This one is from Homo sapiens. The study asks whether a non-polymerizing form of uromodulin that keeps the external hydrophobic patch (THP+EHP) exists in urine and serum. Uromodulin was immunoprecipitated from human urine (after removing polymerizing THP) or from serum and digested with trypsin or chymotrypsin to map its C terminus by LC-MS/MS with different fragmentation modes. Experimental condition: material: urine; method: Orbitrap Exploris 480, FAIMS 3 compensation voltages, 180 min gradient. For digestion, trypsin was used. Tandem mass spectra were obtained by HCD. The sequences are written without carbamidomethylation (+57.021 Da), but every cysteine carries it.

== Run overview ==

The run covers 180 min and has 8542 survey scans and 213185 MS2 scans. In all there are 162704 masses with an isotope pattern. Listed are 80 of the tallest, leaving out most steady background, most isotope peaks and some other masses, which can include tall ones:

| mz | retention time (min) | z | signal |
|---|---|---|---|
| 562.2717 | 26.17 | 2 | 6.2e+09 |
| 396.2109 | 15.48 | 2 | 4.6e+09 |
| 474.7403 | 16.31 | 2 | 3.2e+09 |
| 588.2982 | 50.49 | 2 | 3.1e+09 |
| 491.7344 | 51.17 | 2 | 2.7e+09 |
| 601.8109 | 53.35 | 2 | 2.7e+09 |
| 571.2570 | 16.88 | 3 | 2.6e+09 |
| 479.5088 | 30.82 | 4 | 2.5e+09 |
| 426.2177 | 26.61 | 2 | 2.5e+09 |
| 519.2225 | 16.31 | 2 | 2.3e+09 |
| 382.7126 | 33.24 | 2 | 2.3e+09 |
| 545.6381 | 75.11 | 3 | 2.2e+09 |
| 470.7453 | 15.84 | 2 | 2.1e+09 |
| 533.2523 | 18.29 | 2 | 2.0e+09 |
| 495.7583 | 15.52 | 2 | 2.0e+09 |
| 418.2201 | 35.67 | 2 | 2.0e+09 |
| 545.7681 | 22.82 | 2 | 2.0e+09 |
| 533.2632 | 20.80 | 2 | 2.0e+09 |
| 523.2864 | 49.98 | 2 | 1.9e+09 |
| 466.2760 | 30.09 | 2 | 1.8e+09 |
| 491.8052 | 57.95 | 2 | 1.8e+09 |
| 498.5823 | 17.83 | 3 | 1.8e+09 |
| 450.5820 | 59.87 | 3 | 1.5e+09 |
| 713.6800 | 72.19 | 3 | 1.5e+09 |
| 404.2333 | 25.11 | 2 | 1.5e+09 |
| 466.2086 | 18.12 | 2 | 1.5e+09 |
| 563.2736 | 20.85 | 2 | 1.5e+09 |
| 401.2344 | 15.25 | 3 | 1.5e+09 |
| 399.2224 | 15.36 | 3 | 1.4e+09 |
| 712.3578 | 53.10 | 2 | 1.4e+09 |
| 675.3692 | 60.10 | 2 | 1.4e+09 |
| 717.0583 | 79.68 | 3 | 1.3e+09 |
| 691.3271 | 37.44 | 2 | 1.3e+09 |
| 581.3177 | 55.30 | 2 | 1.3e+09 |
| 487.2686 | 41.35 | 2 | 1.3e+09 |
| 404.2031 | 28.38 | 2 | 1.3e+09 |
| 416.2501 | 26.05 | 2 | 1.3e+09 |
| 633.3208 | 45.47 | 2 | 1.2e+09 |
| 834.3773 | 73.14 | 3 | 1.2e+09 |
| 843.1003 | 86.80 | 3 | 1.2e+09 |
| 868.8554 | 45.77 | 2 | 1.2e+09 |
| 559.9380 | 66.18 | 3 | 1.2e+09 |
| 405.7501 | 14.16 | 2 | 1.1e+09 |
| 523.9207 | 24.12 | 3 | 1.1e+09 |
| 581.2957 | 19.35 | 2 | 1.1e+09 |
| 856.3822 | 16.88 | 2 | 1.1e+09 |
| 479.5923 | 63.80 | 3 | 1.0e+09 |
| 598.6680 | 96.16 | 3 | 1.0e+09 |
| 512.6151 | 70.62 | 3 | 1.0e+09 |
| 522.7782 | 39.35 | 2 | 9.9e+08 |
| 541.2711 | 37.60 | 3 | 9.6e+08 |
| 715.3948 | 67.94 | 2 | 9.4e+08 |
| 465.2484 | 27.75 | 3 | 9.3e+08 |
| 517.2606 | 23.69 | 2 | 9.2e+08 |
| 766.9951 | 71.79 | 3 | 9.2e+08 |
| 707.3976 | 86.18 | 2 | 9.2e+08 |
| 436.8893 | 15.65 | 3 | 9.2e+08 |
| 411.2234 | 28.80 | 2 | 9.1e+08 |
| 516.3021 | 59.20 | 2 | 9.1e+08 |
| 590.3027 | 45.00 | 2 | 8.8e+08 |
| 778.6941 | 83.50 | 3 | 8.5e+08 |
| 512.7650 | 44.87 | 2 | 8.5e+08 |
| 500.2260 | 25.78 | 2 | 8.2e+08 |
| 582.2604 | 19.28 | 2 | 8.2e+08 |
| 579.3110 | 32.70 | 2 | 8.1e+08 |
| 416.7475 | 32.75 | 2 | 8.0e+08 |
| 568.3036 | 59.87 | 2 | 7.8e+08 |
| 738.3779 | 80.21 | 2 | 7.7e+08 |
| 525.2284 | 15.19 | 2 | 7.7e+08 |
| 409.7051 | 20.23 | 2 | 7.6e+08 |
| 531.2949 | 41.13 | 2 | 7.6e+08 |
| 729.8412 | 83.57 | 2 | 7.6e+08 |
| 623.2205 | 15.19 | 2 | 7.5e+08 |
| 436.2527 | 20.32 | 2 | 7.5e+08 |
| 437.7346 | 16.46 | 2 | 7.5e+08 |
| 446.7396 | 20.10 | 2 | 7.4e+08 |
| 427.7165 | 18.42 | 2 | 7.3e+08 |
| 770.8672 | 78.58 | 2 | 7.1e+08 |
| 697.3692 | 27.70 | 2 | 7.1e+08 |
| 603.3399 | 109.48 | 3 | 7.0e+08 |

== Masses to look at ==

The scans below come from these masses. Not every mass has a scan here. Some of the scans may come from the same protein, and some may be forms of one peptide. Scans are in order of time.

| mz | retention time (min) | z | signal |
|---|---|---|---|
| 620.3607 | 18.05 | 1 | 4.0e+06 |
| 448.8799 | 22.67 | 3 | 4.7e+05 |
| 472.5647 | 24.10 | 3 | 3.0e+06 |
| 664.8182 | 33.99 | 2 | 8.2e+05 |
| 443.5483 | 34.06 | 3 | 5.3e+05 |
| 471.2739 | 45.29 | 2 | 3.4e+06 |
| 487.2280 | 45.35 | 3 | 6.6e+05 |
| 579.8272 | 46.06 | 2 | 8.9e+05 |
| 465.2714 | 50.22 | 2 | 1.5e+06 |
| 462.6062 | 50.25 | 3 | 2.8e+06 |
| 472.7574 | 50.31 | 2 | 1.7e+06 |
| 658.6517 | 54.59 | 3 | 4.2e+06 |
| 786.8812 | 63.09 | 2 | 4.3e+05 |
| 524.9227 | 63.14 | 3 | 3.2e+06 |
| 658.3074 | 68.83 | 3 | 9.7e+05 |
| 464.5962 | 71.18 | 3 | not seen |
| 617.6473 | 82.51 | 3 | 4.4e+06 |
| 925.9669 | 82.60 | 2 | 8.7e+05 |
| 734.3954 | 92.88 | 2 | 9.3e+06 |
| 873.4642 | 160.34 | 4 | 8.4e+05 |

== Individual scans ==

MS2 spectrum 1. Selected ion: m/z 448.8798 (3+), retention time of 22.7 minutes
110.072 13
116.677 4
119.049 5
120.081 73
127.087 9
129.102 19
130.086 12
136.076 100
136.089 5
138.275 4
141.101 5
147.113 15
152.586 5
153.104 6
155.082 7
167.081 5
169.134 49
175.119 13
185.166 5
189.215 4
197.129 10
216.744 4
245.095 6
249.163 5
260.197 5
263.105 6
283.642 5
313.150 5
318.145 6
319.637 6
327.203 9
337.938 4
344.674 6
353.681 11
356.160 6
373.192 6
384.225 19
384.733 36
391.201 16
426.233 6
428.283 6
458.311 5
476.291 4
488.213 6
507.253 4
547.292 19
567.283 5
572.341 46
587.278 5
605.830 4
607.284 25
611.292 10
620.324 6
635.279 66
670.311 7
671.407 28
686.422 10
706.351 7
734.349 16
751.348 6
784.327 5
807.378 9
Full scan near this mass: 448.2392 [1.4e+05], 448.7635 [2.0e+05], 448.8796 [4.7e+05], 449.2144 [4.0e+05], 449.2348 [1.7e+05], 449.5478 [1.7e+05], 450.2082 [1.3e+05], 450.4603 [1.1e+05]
Top hit: FDRSEVYGPM[Oxidation]K
Chance of being right: 0.90
Lower-ranked matches: FDRSEVYGP[Oxidation]MK (prob. 0.10)
Same sequence; the site is what is uncertain.
Fragment annotation (first sequence):
Imm-F 120.081
y1-H2O 129.102
y1-NH3 130.086
Imm-Y 136.076
y1 147.113
b2-H2O 245.095
b2 263.105
b5++ 318.145
y3-CH4SO 327.203
y3-H2O 373.192
y4-CH4SO 384.225
y3 391.201
internal DRSE 488.213
y5-CH4SO 547.292
a5 607.284
y5 611.292
b5 635.279
a6 706.351
b6 734.349

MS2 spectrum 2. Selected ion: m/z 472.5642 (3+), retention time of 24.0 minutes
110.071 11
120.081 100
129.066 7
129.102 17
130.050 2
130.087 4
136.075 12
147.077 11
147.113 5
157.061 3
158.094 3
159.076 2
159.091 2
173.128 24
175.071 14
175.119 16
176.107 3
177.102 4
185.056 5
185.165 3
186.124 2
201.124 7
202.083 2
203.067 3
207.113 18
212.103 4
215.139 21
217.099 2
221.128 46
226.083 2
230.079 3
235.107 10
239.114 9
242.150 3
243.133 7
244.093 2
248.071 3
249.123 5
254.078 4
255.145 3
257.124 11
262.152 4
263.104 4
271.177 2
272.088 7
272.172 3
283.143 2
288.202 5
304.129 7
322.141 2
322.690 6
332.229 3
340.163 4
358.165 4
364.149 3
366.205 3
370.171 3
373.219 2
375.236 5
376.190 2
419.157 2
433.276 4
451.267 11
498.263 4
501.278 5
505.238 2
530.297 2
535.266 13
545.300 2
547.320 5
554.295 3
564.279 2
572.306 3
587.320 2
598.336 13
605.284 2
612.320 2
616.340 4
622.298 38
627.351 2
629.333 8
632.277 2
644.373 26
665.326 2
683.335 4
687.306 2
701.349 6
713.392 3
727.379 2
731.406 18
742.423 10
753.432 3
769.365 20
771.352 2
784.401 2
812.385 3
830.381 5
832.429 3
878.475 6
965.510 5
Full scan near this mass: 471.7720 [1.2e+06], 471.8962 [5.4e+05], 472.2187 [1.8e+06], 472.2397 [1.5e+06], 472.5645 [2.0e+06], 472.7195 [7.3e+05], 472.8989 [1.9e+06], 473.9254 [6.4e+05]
Top hit: TFDSSFSPNTGKK
Chance of being right: 0.99
Lower-ranked matches: none close
Fragment annotation:
Imm-F 120.081
y1-H2O 129.102
y1-NH3 130.087
y1 147.113
a2 221.128
b2 249.123
internal SSF-H2O 304.129
internal SSF 322.141
y6++ 322.690
y3 332.229
b3 364.149
y7++ 366.205
internal PNTG 370.171
y4 433.276
internal PNTGK 498.263
y5-NH3 530.297
y5 547.320
y6-NH3 627.351
y6 644.373
y7-H2O 713.392
y7 731.406
y8 878.475
y9 965.510

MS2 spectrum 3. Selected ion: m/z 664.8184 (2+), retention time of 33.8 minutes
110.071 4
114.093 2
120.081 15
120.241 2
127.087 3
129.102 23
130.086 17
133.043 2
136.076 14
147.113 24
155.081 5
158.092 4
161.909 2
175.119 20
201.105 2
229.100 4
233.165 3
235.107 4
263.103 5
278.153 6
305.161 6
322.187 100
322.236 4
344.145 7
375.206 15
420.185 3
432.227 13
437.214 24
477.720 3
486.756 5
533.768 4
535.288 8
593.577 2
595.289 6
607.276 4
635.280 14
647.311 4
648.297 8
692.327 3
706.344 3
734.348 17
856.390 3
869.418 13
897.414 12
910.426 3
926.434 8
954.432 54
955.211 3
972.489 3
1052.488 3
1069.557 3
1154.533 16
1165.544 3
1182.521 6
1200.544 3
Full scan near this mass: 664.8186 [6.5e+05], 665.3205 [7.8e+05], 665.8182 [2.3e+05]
Against scan 1, this peptide measures about 16.00 Da lighter. Recurring here: that scan's b2, b5, b6 and y1. Shifted by that mass: scan 1's y3 to 375.206, y5 to 595.289.
Top hit: FDRSEVYGPMK
Chance of being right: 0.99
Lower-ranked matches: none close
Fragment annotation:
Imm-F 120.081
internal GP-CO 127.087
y1-H2O 129.102
y1-NH3 130.086
Imm-Y 136.076
y1 147.113
internal GP 155.081
internal PM-CO 201.105
internal PM 229.100
a2 235.107
b2 263.103
y2 278.153
y3 375.206
y4 432.227
b8++ 477.720
y9++ 533.768
y5 595.289
b5 635.280
b6 734.348
a7 869.418
b7 897.414
y8 910.426
a8 926.434
b8 954.432
a10 1154.533
b10 1182.521

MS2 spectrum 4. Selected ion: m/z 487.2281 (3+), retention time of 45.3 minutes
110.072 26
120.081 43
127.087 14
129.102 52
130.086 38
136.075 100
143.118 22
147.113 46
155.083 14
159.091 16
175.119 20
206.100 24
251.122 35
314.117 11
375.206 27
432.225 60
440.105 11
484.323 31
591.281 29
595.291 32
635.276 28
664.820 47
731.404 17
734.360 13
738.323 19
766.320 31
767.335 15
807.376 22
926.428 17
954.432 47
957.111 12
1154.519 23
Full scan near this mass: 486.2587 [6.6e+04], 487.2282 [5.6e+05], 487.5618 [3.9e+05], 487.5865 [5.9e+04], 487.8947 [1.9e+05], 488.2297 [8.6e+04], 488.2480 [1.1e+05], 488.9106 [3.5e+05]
Compared with scan 3, the neutral mass is about 131.04 Da heavier. The peaks in common include scan 3's y1, y3, y4 and y5. Shifted by that mass: scan 3's b5 to 766.320 (b6 here).
Top hit: MFDRSEVYGPMK
Chance of being right: 0.99
Lower-ranked matches: none close
Fragment annotation:
Imm-F 120.081
internal GP-CO 127.087
y1-H2O 129.102
y1-NH3 130.086
Imm-Y 136.075
y1 147.113
internal GP 155.083
a2 251.122
y3 375.206
y4 432.225
y10++ 591.281
y5 595.291
y11++ 664.820
a6 738.323
b6 766.320

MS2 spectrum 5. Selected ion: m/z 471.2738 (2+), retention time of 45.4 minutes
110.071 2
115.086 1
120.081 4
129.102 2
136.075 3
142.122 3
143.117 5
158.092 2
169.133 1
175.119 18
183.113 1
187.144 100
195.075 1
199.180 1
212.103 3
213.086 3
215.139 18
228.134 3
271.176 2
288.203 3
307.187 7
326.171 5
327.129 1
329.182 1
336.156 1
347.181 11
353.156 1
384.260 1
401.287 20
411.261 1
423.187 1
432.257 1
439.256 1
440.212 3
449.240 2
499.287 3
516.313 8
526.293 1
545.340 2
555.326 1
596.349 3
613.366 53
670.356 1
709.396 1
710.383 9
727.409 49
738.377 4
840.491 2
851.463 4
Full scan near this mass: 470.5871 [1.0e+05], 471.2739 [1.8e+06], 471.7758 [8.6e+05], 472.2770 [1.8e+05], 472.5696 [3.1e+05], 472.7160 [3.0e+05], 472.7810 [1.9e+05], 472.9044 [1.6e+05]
Top hit: TLNPDLIR
Chance of being right: 0.99
Lower-ranked matches: none close
Fragment annotation:
y1-NH3 158.092
y1 175.119
a2 187.144
internal NP 212.103
internal PD 213.086
b2 215.139
internal LN 228.134
y2-NH3 271.176
y2 288.203
y5++ 307.187
internal PDL 326.171
internal NPD 327.129
b3 329.182
y3-NH3 384.260
y3 401.287
internal PDLI 439.256
internal LNPD 440.212
y4-NH3 499.287
y4 516.313
y5 613.366
y6-H2O 709.396
y6-NH3 710.383
y6 727.409
y7 840.491

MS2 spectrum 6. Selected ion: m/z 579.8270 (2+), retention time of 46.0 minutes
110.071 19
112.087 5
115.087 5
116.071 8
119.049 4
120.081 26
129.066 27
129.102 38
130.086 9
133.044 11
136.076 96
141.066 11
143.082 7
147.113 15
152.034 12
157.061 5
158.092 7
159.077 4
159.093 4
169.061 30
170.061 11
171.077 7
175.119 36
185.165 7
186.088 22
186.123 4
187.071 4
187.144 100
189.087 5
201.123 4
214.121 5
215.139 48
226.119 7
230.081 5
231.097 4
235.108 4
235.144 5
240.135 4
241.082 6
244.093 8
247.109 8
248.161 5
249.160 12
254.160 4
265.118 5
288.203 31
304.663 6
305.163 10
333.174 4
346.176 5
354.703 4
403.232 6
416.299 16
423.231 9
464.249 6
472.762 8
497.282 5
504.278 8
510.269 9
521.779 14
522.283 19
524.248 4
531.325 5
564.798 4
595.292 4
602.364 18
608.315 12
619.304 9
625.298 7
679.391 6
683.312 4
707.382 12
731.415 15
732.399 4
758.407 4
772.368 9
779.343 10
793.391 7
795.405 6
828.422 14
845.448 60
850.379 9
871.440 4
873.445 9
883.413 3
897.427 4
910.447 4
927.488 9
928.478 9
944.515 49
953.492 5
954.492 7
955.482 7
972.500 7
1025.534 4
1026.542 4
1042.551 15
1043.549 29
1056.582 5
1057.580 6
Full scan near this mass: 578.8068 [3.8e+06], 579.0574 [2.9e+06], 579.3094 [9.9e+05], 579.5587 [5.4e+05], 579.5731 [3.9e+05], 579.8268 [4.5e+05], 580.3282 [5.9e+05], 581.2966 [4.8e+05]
Top hit: TLVNEADKLR
Chance of being right: 0.99
Lower-ranked matches: none close
Fragment annotation:
Imm-R-NH3 112.087
y1-NH3 158.092
y1 175.119
a2 187.144
b2 215.139
y2 288.203
y3 416.299
y7++ 423.231
y8-NH3++ 464.249
y8++ 472.762
y4 531.325
y5 602.364
y7-NH3 828.422
y7 845.448
y8-NH3 927.488
y8 944.515

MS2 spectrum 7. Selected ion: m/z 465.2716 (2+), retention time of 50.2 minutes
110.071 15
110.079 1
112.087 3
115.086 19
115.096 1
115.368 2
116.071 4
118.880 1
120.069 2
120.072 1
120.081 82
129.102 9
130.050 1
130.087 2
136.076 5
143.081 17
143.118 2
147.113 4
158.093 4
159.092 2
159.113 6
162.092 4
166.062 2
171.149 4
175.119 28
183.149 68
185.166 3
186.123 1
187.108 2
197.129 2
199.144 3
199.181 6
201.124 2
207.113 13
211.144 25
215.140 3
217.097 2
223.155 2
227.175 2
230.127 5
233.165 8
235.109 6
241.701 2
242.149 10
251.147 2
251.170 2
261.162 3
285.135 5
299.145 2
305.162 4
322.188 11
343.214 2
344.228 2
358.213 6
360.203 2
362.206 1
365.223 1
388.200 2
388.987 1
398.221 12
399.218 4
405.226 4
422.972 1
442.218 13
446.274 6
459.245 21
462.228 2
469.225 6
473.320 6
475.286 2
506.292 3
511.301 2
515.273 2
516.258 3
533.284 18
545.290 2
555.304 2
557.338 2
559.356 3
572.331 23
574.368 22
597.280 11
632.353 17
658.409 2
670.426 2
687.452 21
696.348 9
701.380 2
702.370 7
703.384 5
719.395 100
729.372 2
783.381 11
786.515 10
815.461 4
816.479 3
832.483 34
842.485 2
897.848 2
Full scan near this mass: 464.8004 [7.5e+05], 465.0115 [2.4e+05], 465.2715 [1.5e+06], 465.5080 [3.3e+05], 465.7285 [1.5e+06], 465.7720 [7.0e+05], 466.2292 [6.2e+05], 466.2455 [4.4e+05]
Top hit: PLFIHFR
Chance of being right: 0.99
Lower-ranked matches: none close
Fragment annotation:
Imm-H 110.071
Imm-R-NH3 112.087
Imm-F 120.081
y1-NH3 158.093
y1 175.119
a2 183.149
b2 211.144
internal LF-CO 233.165
internal LF 261.162
internal HF 285.135
y2-NH3 305.162
y2 322.188
b3 358.213
y5++ 360.203
internal FIH 398.221
y3-NH3 442.218
y3 459.245
internal LFIH 511.301
internal FIHF 545.290
y4-NH3 555.304
y4 572.331
y5-NH3 702.370
y5 719.395
y6-NH3 815.461
y6 832.483

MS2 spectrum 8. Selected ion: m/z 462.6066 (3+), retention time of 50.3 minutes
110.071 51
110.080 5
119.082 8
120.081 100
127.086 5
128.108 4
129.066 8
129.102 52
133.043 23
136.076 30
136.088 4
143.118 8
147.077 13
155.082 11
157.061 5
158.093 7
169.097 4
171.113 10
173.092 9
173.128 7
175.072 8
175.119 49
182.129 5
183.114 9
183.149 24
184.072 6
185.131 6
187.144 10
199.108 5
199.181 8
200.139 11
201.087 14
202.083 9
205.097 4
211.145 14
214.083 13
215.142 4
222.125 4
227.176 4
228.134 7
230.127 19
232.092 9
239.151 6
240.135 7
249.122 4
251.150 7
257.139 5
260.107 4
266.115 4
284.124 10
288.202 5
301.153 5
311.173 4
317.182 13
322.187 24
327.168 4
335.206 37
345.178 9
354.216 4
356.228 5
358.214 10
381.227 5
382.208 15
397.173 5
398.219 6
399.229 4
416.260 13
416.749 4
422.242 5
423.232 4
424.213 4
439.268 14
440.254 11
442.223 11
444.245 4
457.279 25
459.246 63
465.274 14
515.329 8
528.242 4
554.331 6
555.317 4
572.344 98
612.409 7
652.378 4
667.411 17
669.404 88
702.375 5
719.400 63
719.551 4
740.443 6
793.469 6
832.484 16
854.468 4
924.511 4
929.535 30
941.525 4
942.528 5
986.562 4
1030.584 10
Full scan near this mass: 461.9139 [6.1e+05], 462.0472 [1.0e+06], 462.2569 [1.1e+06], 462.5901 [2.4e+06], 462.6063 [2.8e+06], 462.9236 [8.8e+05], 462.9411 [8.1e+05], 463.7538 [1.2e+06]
Compared with scan 7, this peptide measures about 456.27 Da heavier. The two peak together, so the shorter may have broken off the longer in the ion source. Recurring here: scan 7's y1, y2, y3, y5 and y6. Moved by the same mass: scan 7's b2 to 667.411 (b6 here).
Top hit: KQVTPLFIHFR
Chance of being right: 0.99
Lower-ranked matches: none close
Fragment annotation:
Imm-H 110.071
b2-H2O++ 120.081
y1-NH3 158.093
internal TP-CO 171.113
y1 175.119
internal PL-CO 183.149
internal TP 199.108
internal QV-CO 200.139
internal PL 211.145
internal QV 228.134
y3++ 230.127
b2-H2O 239.151
b2-NH3 240.135
internal IH 251.150
y2 322.187
b3 356.228
internal PLF 358.214
internal FIH 398.219
b7-NH3++ 399.229
y6++ 416.749
b4-H2O 439.268
b4-NH3 440.254
y3-NH3 442.223
b4 457.279
y3 459.246
y7++ 465.274
b5 554.331
b6 667.411
y5-NH3 702.375
y5 719.400
y6 832.484
y7 929.535
y8 1030.584
Another precursor seems to contribute: SSGLVSNAPGVQIR/3 at m/z 462.26, with b2 175.072, b3 232.092, y2 288.202, b4 345.178, y3 416.260, b5 444.245, y4 515.329, y6 669.404, y7 740.443

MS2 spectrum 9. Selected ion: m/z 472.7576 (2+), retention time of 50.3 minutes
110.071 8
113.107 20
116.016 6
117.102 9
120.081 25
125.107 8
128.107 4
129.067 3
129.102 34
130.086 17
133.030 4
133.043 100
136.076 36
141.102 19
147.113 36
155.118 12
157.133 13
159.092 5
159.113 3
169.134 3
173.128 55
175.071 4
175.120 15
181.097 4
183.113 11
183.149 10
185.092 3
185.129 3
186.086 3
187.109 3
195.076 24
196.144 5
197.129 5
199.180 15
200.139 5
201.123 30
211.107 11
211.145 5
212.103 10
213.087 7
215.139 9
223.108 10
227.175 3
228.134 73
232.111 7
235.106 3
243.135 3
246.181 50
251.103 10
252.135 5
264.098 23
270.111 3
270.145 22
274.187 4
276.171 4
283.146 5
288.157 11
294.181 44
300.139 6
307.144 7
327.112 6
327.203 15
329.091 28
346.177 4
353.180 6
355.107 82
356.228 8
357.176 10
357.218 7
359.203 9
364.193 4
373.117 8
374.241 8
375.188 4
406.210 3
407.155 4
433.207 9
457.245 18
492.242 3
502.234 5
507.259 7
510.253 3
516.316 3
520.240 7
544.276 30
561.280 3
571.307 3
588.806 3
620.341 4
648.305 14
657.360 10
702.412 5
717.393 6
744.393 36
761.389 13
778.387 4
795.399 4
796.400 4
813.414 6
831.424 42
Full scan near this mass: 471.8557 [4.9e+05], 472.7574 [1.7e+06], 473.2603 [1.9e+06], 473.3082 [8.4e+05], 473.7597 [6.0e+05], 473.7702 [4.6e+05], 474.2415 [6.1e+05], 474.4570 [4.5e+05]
Top hit: LSSLSYFK
Chance of being right: 0.99
Lower-ranked matches: none close
Fragment annotation:
Imm-F 120.081
y1-H2O 129.102
y1-NH3 130.086
Imm-Y 136.076
y1 147.113
a2 173.128
b2-H2O 183.113
b2 201.123
b3-H2O 270.145
y2-H2O 276.171
b3 288.157
y2 294.181
internal SSLS 375.188
y3 457.245
y4 544.276
y5 657.360
y6 744.393
y7-H2O 813.414
y7 831.424

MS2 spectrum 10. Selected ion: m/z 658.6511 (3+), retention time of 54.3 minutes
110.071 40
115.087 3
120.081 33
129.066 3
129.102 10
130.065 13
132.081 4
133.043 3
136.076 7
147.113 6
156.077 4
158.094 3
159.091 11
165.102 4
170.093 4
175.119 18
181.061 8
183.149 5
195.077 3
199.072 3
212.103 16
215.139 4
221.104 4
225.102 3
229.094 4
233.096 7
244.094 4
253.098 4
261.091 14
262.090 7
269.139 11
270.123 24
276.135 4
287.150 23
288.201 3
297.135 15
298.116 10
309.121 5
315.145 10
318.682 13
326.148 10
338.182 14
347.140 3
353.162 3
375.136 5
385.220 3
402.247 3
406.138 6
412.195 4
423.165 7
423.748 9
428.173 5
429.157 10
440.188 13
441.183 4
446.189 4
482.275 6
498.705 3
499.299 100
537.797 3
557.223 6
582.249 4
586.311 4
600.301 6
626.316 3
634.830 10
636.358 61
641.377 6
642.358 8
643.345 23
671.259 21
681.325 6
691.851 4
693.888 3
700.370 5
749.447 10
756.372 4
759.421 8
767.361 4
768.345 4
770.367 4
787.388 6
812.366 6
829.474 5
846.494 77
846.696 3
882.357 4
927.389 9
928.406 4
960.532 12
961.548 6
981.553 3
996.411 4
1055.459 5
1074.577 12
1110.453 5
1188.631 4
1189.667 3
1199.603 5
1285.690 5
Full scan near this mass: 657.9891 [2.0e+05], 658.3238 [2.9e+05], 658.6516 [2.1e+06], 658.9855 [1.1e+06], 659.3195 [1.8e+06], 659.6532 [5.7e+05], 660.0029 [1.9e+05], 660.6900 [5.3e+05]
Top hit: QWMENPNNNPIHPNLR
Chance of being right: 0.99
Lower-ranked matches: none close
Fragment annotation:
Imm-H 110.071
y1-NH3 158.094
Imm-W 159.091
y1 175.119
internal NP 212.103
internal NN 229.094
internal ME-CO 233.096
internal EN 244.094
internal ME 261.091
a2 287.150
y2 288.201
b2-H2O 297.135
b2-NH3 298.116
b2 315.145
y5++ 318.682
internal NPN 326.148
internal MEN 375.136
y3-NH3 385.220
y3 402.247
y7++ 423.748
b3-H2O 428.173
b3-NH3 429.157
internal NPNN 440.188
b3 446.189
y4-NH3 482.275
y4 499.299
y9++ 537.797
b4-H2O 557.223
y10-NH3++ 586.311
y11-NH3++ 634.830
y5 636.358
y11++ 643.345
b5-H2O 671.259
y12-NH3++ 691.851
y12++ 700.370
y6 749.447
y13-NH3++ 756.372
y7-NH3 829.474
y7 846.494
b7-H2O 882.357
y8 960.532
b8-H2O 996.411
y9 1074.577
b9-H2O 1110.453
y10 1188.631
y11 1285.690

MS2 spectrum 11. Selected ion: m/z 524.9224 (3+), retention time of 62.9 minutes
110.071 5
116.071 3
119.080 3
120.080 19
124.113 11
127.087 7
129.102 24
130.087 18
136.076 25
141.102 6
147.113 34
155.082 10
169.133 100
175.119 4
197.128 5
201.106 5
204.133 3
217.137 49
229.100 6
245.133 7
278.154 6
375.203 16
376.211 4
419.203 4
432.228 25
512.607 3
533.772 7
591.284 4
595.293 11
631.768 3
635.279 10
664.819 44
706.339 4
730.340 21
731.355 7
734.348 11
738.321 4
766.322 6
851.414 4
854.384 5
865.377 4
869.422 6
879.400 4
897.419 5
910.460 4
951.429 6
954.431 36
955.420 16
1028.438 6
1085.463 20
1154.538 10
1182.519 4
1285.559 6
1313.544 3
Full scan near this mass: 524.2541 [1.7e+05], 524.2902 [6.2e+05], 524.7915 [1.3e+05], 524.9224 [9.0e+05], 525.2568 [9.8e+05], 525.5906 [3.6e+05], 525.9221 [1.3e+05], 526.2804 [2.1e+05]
Against scan 4, this peptide measures about 113.08 Da heavier. The peaks in common include that scan's y1, y3, y4, y5, y10++ and y11++. Shifted by that mass: scan 4's b6 to 879.400 (b7 here).
Top hit: LMFDRSEVYGPMK
Chance of being right: 0.99
Lower-ranked matches: none close
Fragment annotation:
Imm-F 120.080
internal GP-CO 127.087
y1-H2O 129.102
y1-NH3 130.087
Imm-Y 136.076
y1 147.113
internal GP 155.082
internal PM-CO 201.106
a2 217.137
internal PM 229.100
b2 245.133
y2 278.154
y3 375.203
internal FDR 419.203
y4 432.228
y9++ 533.772
y10++ 591.284
y5 595.293
y11++ 664.819
y12++ 730.340
a7 851.414
b7 879.400

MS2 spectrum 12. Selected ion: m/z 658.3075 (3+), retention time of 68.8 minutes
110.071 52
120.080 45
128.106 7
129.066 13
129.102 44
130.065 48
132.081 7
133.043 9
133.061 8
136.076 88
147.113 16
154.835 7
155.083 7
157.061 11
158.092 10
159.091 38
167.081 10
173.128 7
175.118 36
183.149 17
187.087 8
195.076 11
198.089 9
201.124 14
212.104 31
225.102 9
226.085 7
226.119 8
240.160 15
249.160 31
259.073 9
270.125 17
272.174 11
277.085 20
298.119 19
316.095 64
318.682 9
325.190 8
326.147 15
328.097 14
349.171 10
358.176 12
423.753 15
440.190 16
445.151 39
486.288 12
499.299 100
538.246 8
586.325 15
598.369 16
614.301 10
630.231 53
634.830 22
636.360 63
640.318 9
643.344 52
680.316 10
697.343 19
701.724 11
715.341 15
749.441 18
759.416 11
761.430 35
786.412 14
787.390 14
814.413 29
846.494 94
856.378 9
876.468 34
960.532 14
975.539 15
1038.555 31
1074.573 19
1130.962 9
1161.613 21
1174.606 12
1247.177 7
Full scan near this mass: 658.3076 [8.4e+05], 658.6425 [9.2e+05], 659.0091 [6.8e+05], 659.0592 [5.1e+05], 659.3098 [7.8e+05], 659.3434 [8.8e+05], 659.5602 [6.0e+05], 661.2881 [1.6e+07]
Relative to scan 10, this peptide measures about 1.03 Da lighter. The peaks in common include that scan's y5, y5++, y6, y7, y7++, y8, y9 and y11++. Moved by the same mass: scan 10's b3 to 445.151.
Top hit: [Gln->pyro-Glu]-QWM[Oxidation]ENPNNNPIHPNLR
Chance of being right: 0.99
Lower-ranked matches: none close
Fragment annotation:
Imm-H 110.071
y1-NH3 158.092
Imm-W 159.091
y1 175.118
a2 270.125
b2 298.119
y5++ 318.682
internal NPN 326.147
y7++ 423.753
internal NPNN 440.190
b3 445.151
y4 499.299
y11-NH3++ 634.830
y5 636.360
y11++ 643.344
y6 749.441
y7 846.494
y8 960.532
y9 1074.573
Another precursor seems to contribute: TRGNANTVWVDYPNIVR/3 at m/z 659.01, with y5 598.369, b6 614.301, y6 761.430, b8 814.413

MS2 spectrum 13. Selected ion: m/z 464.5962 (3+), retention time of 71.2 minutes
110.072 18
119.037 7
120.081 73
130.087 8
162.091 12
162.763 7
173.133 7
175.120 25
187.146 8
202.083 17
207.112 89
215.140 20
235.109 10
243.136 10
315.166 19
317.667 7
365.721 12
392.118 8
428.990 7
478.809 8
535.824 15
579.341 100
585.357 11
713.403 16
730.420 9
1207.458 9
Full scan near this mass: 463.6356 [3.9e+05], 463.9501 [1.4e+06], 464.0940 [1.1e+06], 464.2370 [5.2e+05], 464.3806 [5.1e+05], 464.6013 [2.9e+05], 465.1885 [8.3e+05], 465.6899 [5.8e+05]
Top hit: SFSNLIQAVTRR
Chance of being right: 0.90
Lower-ranked matches: none close
Fragment annotation:
Imm-F 120.081
y1 175.120
internal SN 202.083
a2 207.112
b2 235.109
internal SNL 315.166
y6++ 365.721
y8++ 478.809
y9++ 535.824
y10++ 579.341
y5-NH3 585.357
y6-NH3 713.403
y6 730.420

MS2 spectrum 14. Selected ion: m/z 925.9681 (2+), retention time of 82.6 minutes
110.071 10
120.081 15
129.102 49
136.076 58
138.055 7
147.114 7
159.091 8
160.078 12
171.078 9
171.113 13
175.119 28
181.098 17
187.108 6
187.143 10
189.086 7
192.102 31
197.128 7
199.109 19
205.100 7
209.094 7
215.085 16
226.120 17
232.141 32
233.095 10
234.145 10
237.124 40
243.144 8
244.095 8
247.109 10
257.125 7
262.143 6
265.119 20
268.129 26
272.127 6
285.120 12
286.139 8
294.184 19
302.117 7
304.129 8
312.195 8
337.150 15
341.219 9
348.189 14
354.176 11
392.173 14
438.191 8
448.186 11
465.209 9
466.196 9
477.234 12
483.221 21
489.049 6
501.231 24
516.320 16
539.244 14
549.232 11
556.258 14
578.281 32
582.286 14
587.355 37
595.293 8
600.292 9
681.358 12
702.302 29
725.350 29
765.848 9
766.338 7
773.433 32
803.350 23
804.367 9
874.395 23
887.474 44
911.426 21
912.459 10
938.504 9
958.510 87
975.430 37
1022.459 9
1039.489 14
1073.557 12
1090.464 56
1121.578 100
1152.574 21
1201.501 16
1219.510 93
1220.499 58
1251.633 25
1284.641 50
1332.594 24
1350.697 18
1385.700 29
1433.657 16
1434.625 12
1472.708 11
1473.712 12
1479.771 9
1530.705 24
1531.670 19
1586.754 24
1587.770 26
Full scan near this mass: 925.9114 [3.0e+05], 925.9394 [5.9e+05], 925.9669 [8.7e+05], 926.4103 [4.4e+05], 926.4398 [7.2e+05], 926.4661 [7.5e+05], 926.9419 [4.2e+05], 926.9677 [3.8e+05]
Top hit: ENKEVVLQWFTENSK
Chance of being right: 0.99
Lower-ranked matches: none close
Fragment annotation:
Imm-F 120.081
y1-H2O 129.102
y1 147.114
Imm-W 159.091
y2 234.145
b2 244.095
y3 348.189
b3-H2O 354.176
y4 477.234
b4-H2O 483.221
b4 501.231
y5 578.281
b5-H2O 582.286
b5 600.292
b6-H2O 681.358
y6 725.350
y7 911.426
y8-NH3 1022.459
y8 1039.489
y9 1152.574
y10 1251.633
y11 1350.697
y12 1479.771

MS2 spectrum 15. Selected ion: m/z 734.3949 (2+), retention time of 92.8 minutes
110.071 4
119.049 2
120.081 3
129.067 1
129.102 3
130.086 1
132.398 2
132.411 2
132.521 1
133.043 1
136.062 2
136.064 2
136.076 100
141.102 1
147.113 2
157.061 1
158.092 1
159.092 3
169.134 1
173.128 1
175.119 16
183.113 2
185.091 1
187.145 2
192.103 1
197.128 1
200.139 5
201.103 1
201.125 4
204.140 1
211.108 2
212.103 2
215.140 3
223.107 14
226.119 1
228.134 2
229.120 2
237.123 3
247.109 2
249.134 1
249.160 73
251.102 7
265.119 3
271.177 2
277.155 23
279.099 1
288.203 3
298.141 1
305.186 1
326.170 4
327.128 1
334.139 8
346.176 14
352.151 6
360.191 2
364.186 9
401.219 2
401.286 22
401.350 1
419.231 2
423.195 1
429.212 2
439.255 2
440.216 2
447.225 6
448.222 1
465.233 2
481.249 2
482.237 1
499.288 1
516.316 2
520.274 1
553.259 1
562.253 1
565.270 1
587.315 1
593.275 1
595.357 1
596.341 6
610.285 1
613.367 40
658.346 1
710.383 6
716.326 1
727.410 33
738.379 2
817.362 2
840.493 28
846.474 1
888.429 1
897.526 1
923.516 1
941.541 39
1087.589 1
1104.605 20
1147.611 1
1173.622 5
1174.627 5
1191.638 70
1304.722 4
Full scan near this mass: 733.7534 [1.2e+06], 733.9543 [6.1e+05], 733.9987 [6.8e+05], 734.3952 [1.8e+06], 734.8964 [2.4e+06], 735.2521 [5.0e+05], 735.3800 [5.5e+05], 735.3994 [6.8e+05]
Against scan 5, this peptide measures about 526.24 Da heavier. Recurring here: that scan's y1, y2, y3, y4, y5, y6 and y7.
Top hit: YLSYTLNPDLIR
Chance of being right: 0.99
Lower-ranked matches: none close
Fragment annotation:
Imm-Y 136.076
y1-NH3 158.092
internal LS-CO 173.128
y1 175.119
internal LS-H2O 183.113
internal TL-CO 187.145
internal TL-H2O 197.128
internal LN-CO 200.139
internal LS 201.125
internal NP 212.103
internal TL 215.140
internal SY-CO 223.107
internal LN 228.134
internal DL 229.120
internal YT-CO 237.123
internal YT-H2O 247.109
a2 249.160
internal SY 251.102
internal YT 265.119
y2-NH3 271.177
b2 277.155
y2 288.203
internal PDL 326.170
internal NPD 327.128
internal SYT-H2O 334.139
b3-H2O 346.176
internal SYT 352.151
b3 364.186
y3 401.286
internal PDLI 439.255
internal LNPD 440.216
internal LSYT 465.233
y4-NH3 499.288
y4 516.316
y10-H2O++ 587.315
y5-H2O 595.357
y5-NH3 596.341
b5-H2O 610.285
y5 613.367
y6-NH3 710.383
y6 727.410
y7 840.493
y8 941.541
y9 1104.605
y10-H2O 1173.622
y10-H2O isotope 1174.627
y10 1191.638
y11 1304.722

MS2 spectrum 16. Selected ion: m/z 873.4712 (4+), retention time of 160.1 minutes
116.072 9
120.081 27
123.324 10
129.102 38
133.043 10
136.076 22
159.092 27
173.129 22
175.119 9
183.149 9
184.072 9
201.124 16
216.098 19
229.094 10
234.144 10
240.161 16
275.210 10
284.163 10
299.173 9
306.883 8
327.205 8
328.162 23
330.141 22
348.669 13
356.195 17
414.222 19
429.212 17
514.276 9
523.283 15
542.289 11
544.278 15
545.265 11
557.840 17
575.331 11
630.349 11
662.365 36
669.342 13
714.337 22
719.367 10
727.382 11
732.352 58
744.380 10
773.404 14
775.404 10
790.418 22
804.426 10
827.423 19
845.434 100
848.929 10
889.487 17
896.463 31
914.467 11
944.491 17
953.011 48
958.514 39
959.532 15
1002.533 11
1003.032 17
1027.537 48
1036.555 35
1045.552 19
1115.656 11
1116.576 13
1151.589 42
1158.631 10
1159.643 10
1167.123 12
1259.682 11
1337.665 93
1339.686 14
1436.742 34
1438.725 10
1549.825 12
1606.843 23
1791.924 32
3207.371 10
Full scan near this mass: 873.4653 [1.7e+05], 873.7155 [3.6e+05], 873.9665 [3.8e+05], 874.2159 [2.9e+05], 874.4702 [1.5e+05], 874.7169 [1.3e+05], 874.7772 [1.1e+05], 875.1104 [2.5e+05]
Top hit: KQDATSTIISITNNVIGQGLVWDFVQSNWKK
Chance of being right: 0.90
Lower-ranked matches: none close
Fragment annotation:
Imm-F 120.081
y1-H2O 129.102
Imm-W 159.092
internal IS-CO 173.129
internal IS 201.124
internal TN 216.098
internal NN 229.094
y2 275.210
internal IGQ 299.173
internal NVI 327.205
internal NNV 328.162
internal TNN 330.141
internal IGQG 356.195
b8-H2O++ 414.222
internal TNNV 429.212
b10-H2O++ 514.276
b10++ 523.283
b5 544.278
y4 575.331
b12++ 630.349
y5 662.365
y10++ 669.342
b7-H2O 714.337
b7 732.352
b14++ 744.380
y6-NH3 773.404
y12++ 775.404
y6 790.418
b8-H2O 827.423
b8 845.434
y7 889.487
y15++ 896.463
y16-NH3++ 944.491
y16++ 953.011
b9 958.514
y17++ 1002.533
y17++ isotope 1003.032
b10-H2O 1027.537
y8 1036.555
b10 1045.552
y19++ 1116.576
y9 1151.589
b11 1158.631
b11 isotope 1159.643
y20++ 1167.123
b12 1259.682
y10 1337.665
y11 1436.742
y12 1549.825
y13 1606.843
y15 1791.924

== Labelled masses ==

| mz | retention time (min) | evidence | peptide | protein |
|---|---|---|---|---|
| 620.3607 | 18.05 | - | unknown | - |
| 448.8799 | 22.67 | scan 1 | FDRSEVYGPM[Oxidation]K (site uncertain) | ANPEP |
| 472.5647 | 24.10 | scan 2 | TFDSSFSPNTGKK | VDAC1 |
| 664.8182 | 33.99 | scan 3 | FDRSEVYGPMK | ANPEP |
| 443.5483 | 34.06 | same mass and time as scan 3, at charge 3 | FDRSEVYGPMK | ANPEP |
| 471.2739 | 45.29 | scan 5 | TLNPDLIR | ANPEP |
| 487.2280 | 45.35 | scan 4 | MFDRSEVYGPMK | ANPEP |
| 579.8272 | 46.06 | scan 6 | TLVNEADKLR | ANPEP |
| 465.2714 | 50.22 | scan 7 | PLFIHFR | ANPEP |
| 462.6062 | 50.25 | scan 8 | KQVTPLFIHFR | ANPEP |
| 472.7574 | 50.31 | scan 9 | LSSLSYFK | ANPEP |
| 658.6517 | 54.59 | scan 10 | QWMENPNNNPIHPNLR | ANPEP |
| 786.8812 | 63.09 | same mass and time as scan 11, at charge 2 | LMFDRSEVYGPMK | ANPEP |
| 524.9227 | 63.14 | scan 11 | LMFDRSEVYGPMK | ANPEP |
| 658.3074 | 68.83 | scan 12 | [Gln->pyro-Glu]-QWM[Oxidation]ENPNNNPIHPNLR | ANPEP |
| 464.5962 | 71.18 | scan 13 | SFSNLIQAVTRR | ANPEP |
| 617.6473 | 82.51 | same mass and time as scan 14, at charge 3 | ENKEVVLQWFTENSK | ANPEP |
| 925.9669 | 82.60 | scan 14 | ENKEVVLQWFTENSK | ANPEP |
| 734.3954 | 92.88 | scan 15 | YLSYTLNPDLIR | ANPEP |
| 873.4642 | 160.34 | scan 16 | KQDATSTIISITNNVIGQGLVWDFVQSNWKK | ANPEP |

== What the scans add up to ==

- Scans 1, 3, 4, 5, 6, 7, 8, 9, 10, 11, 12, 13, 14, 15 and 16: 13 peptides of Aminopeptidase N (ANPEP, P15144). These scans cover residues 699-719, 724-734, 778-793, 820-829, 844-886, 897-908 and 953-967 of its 967 residues.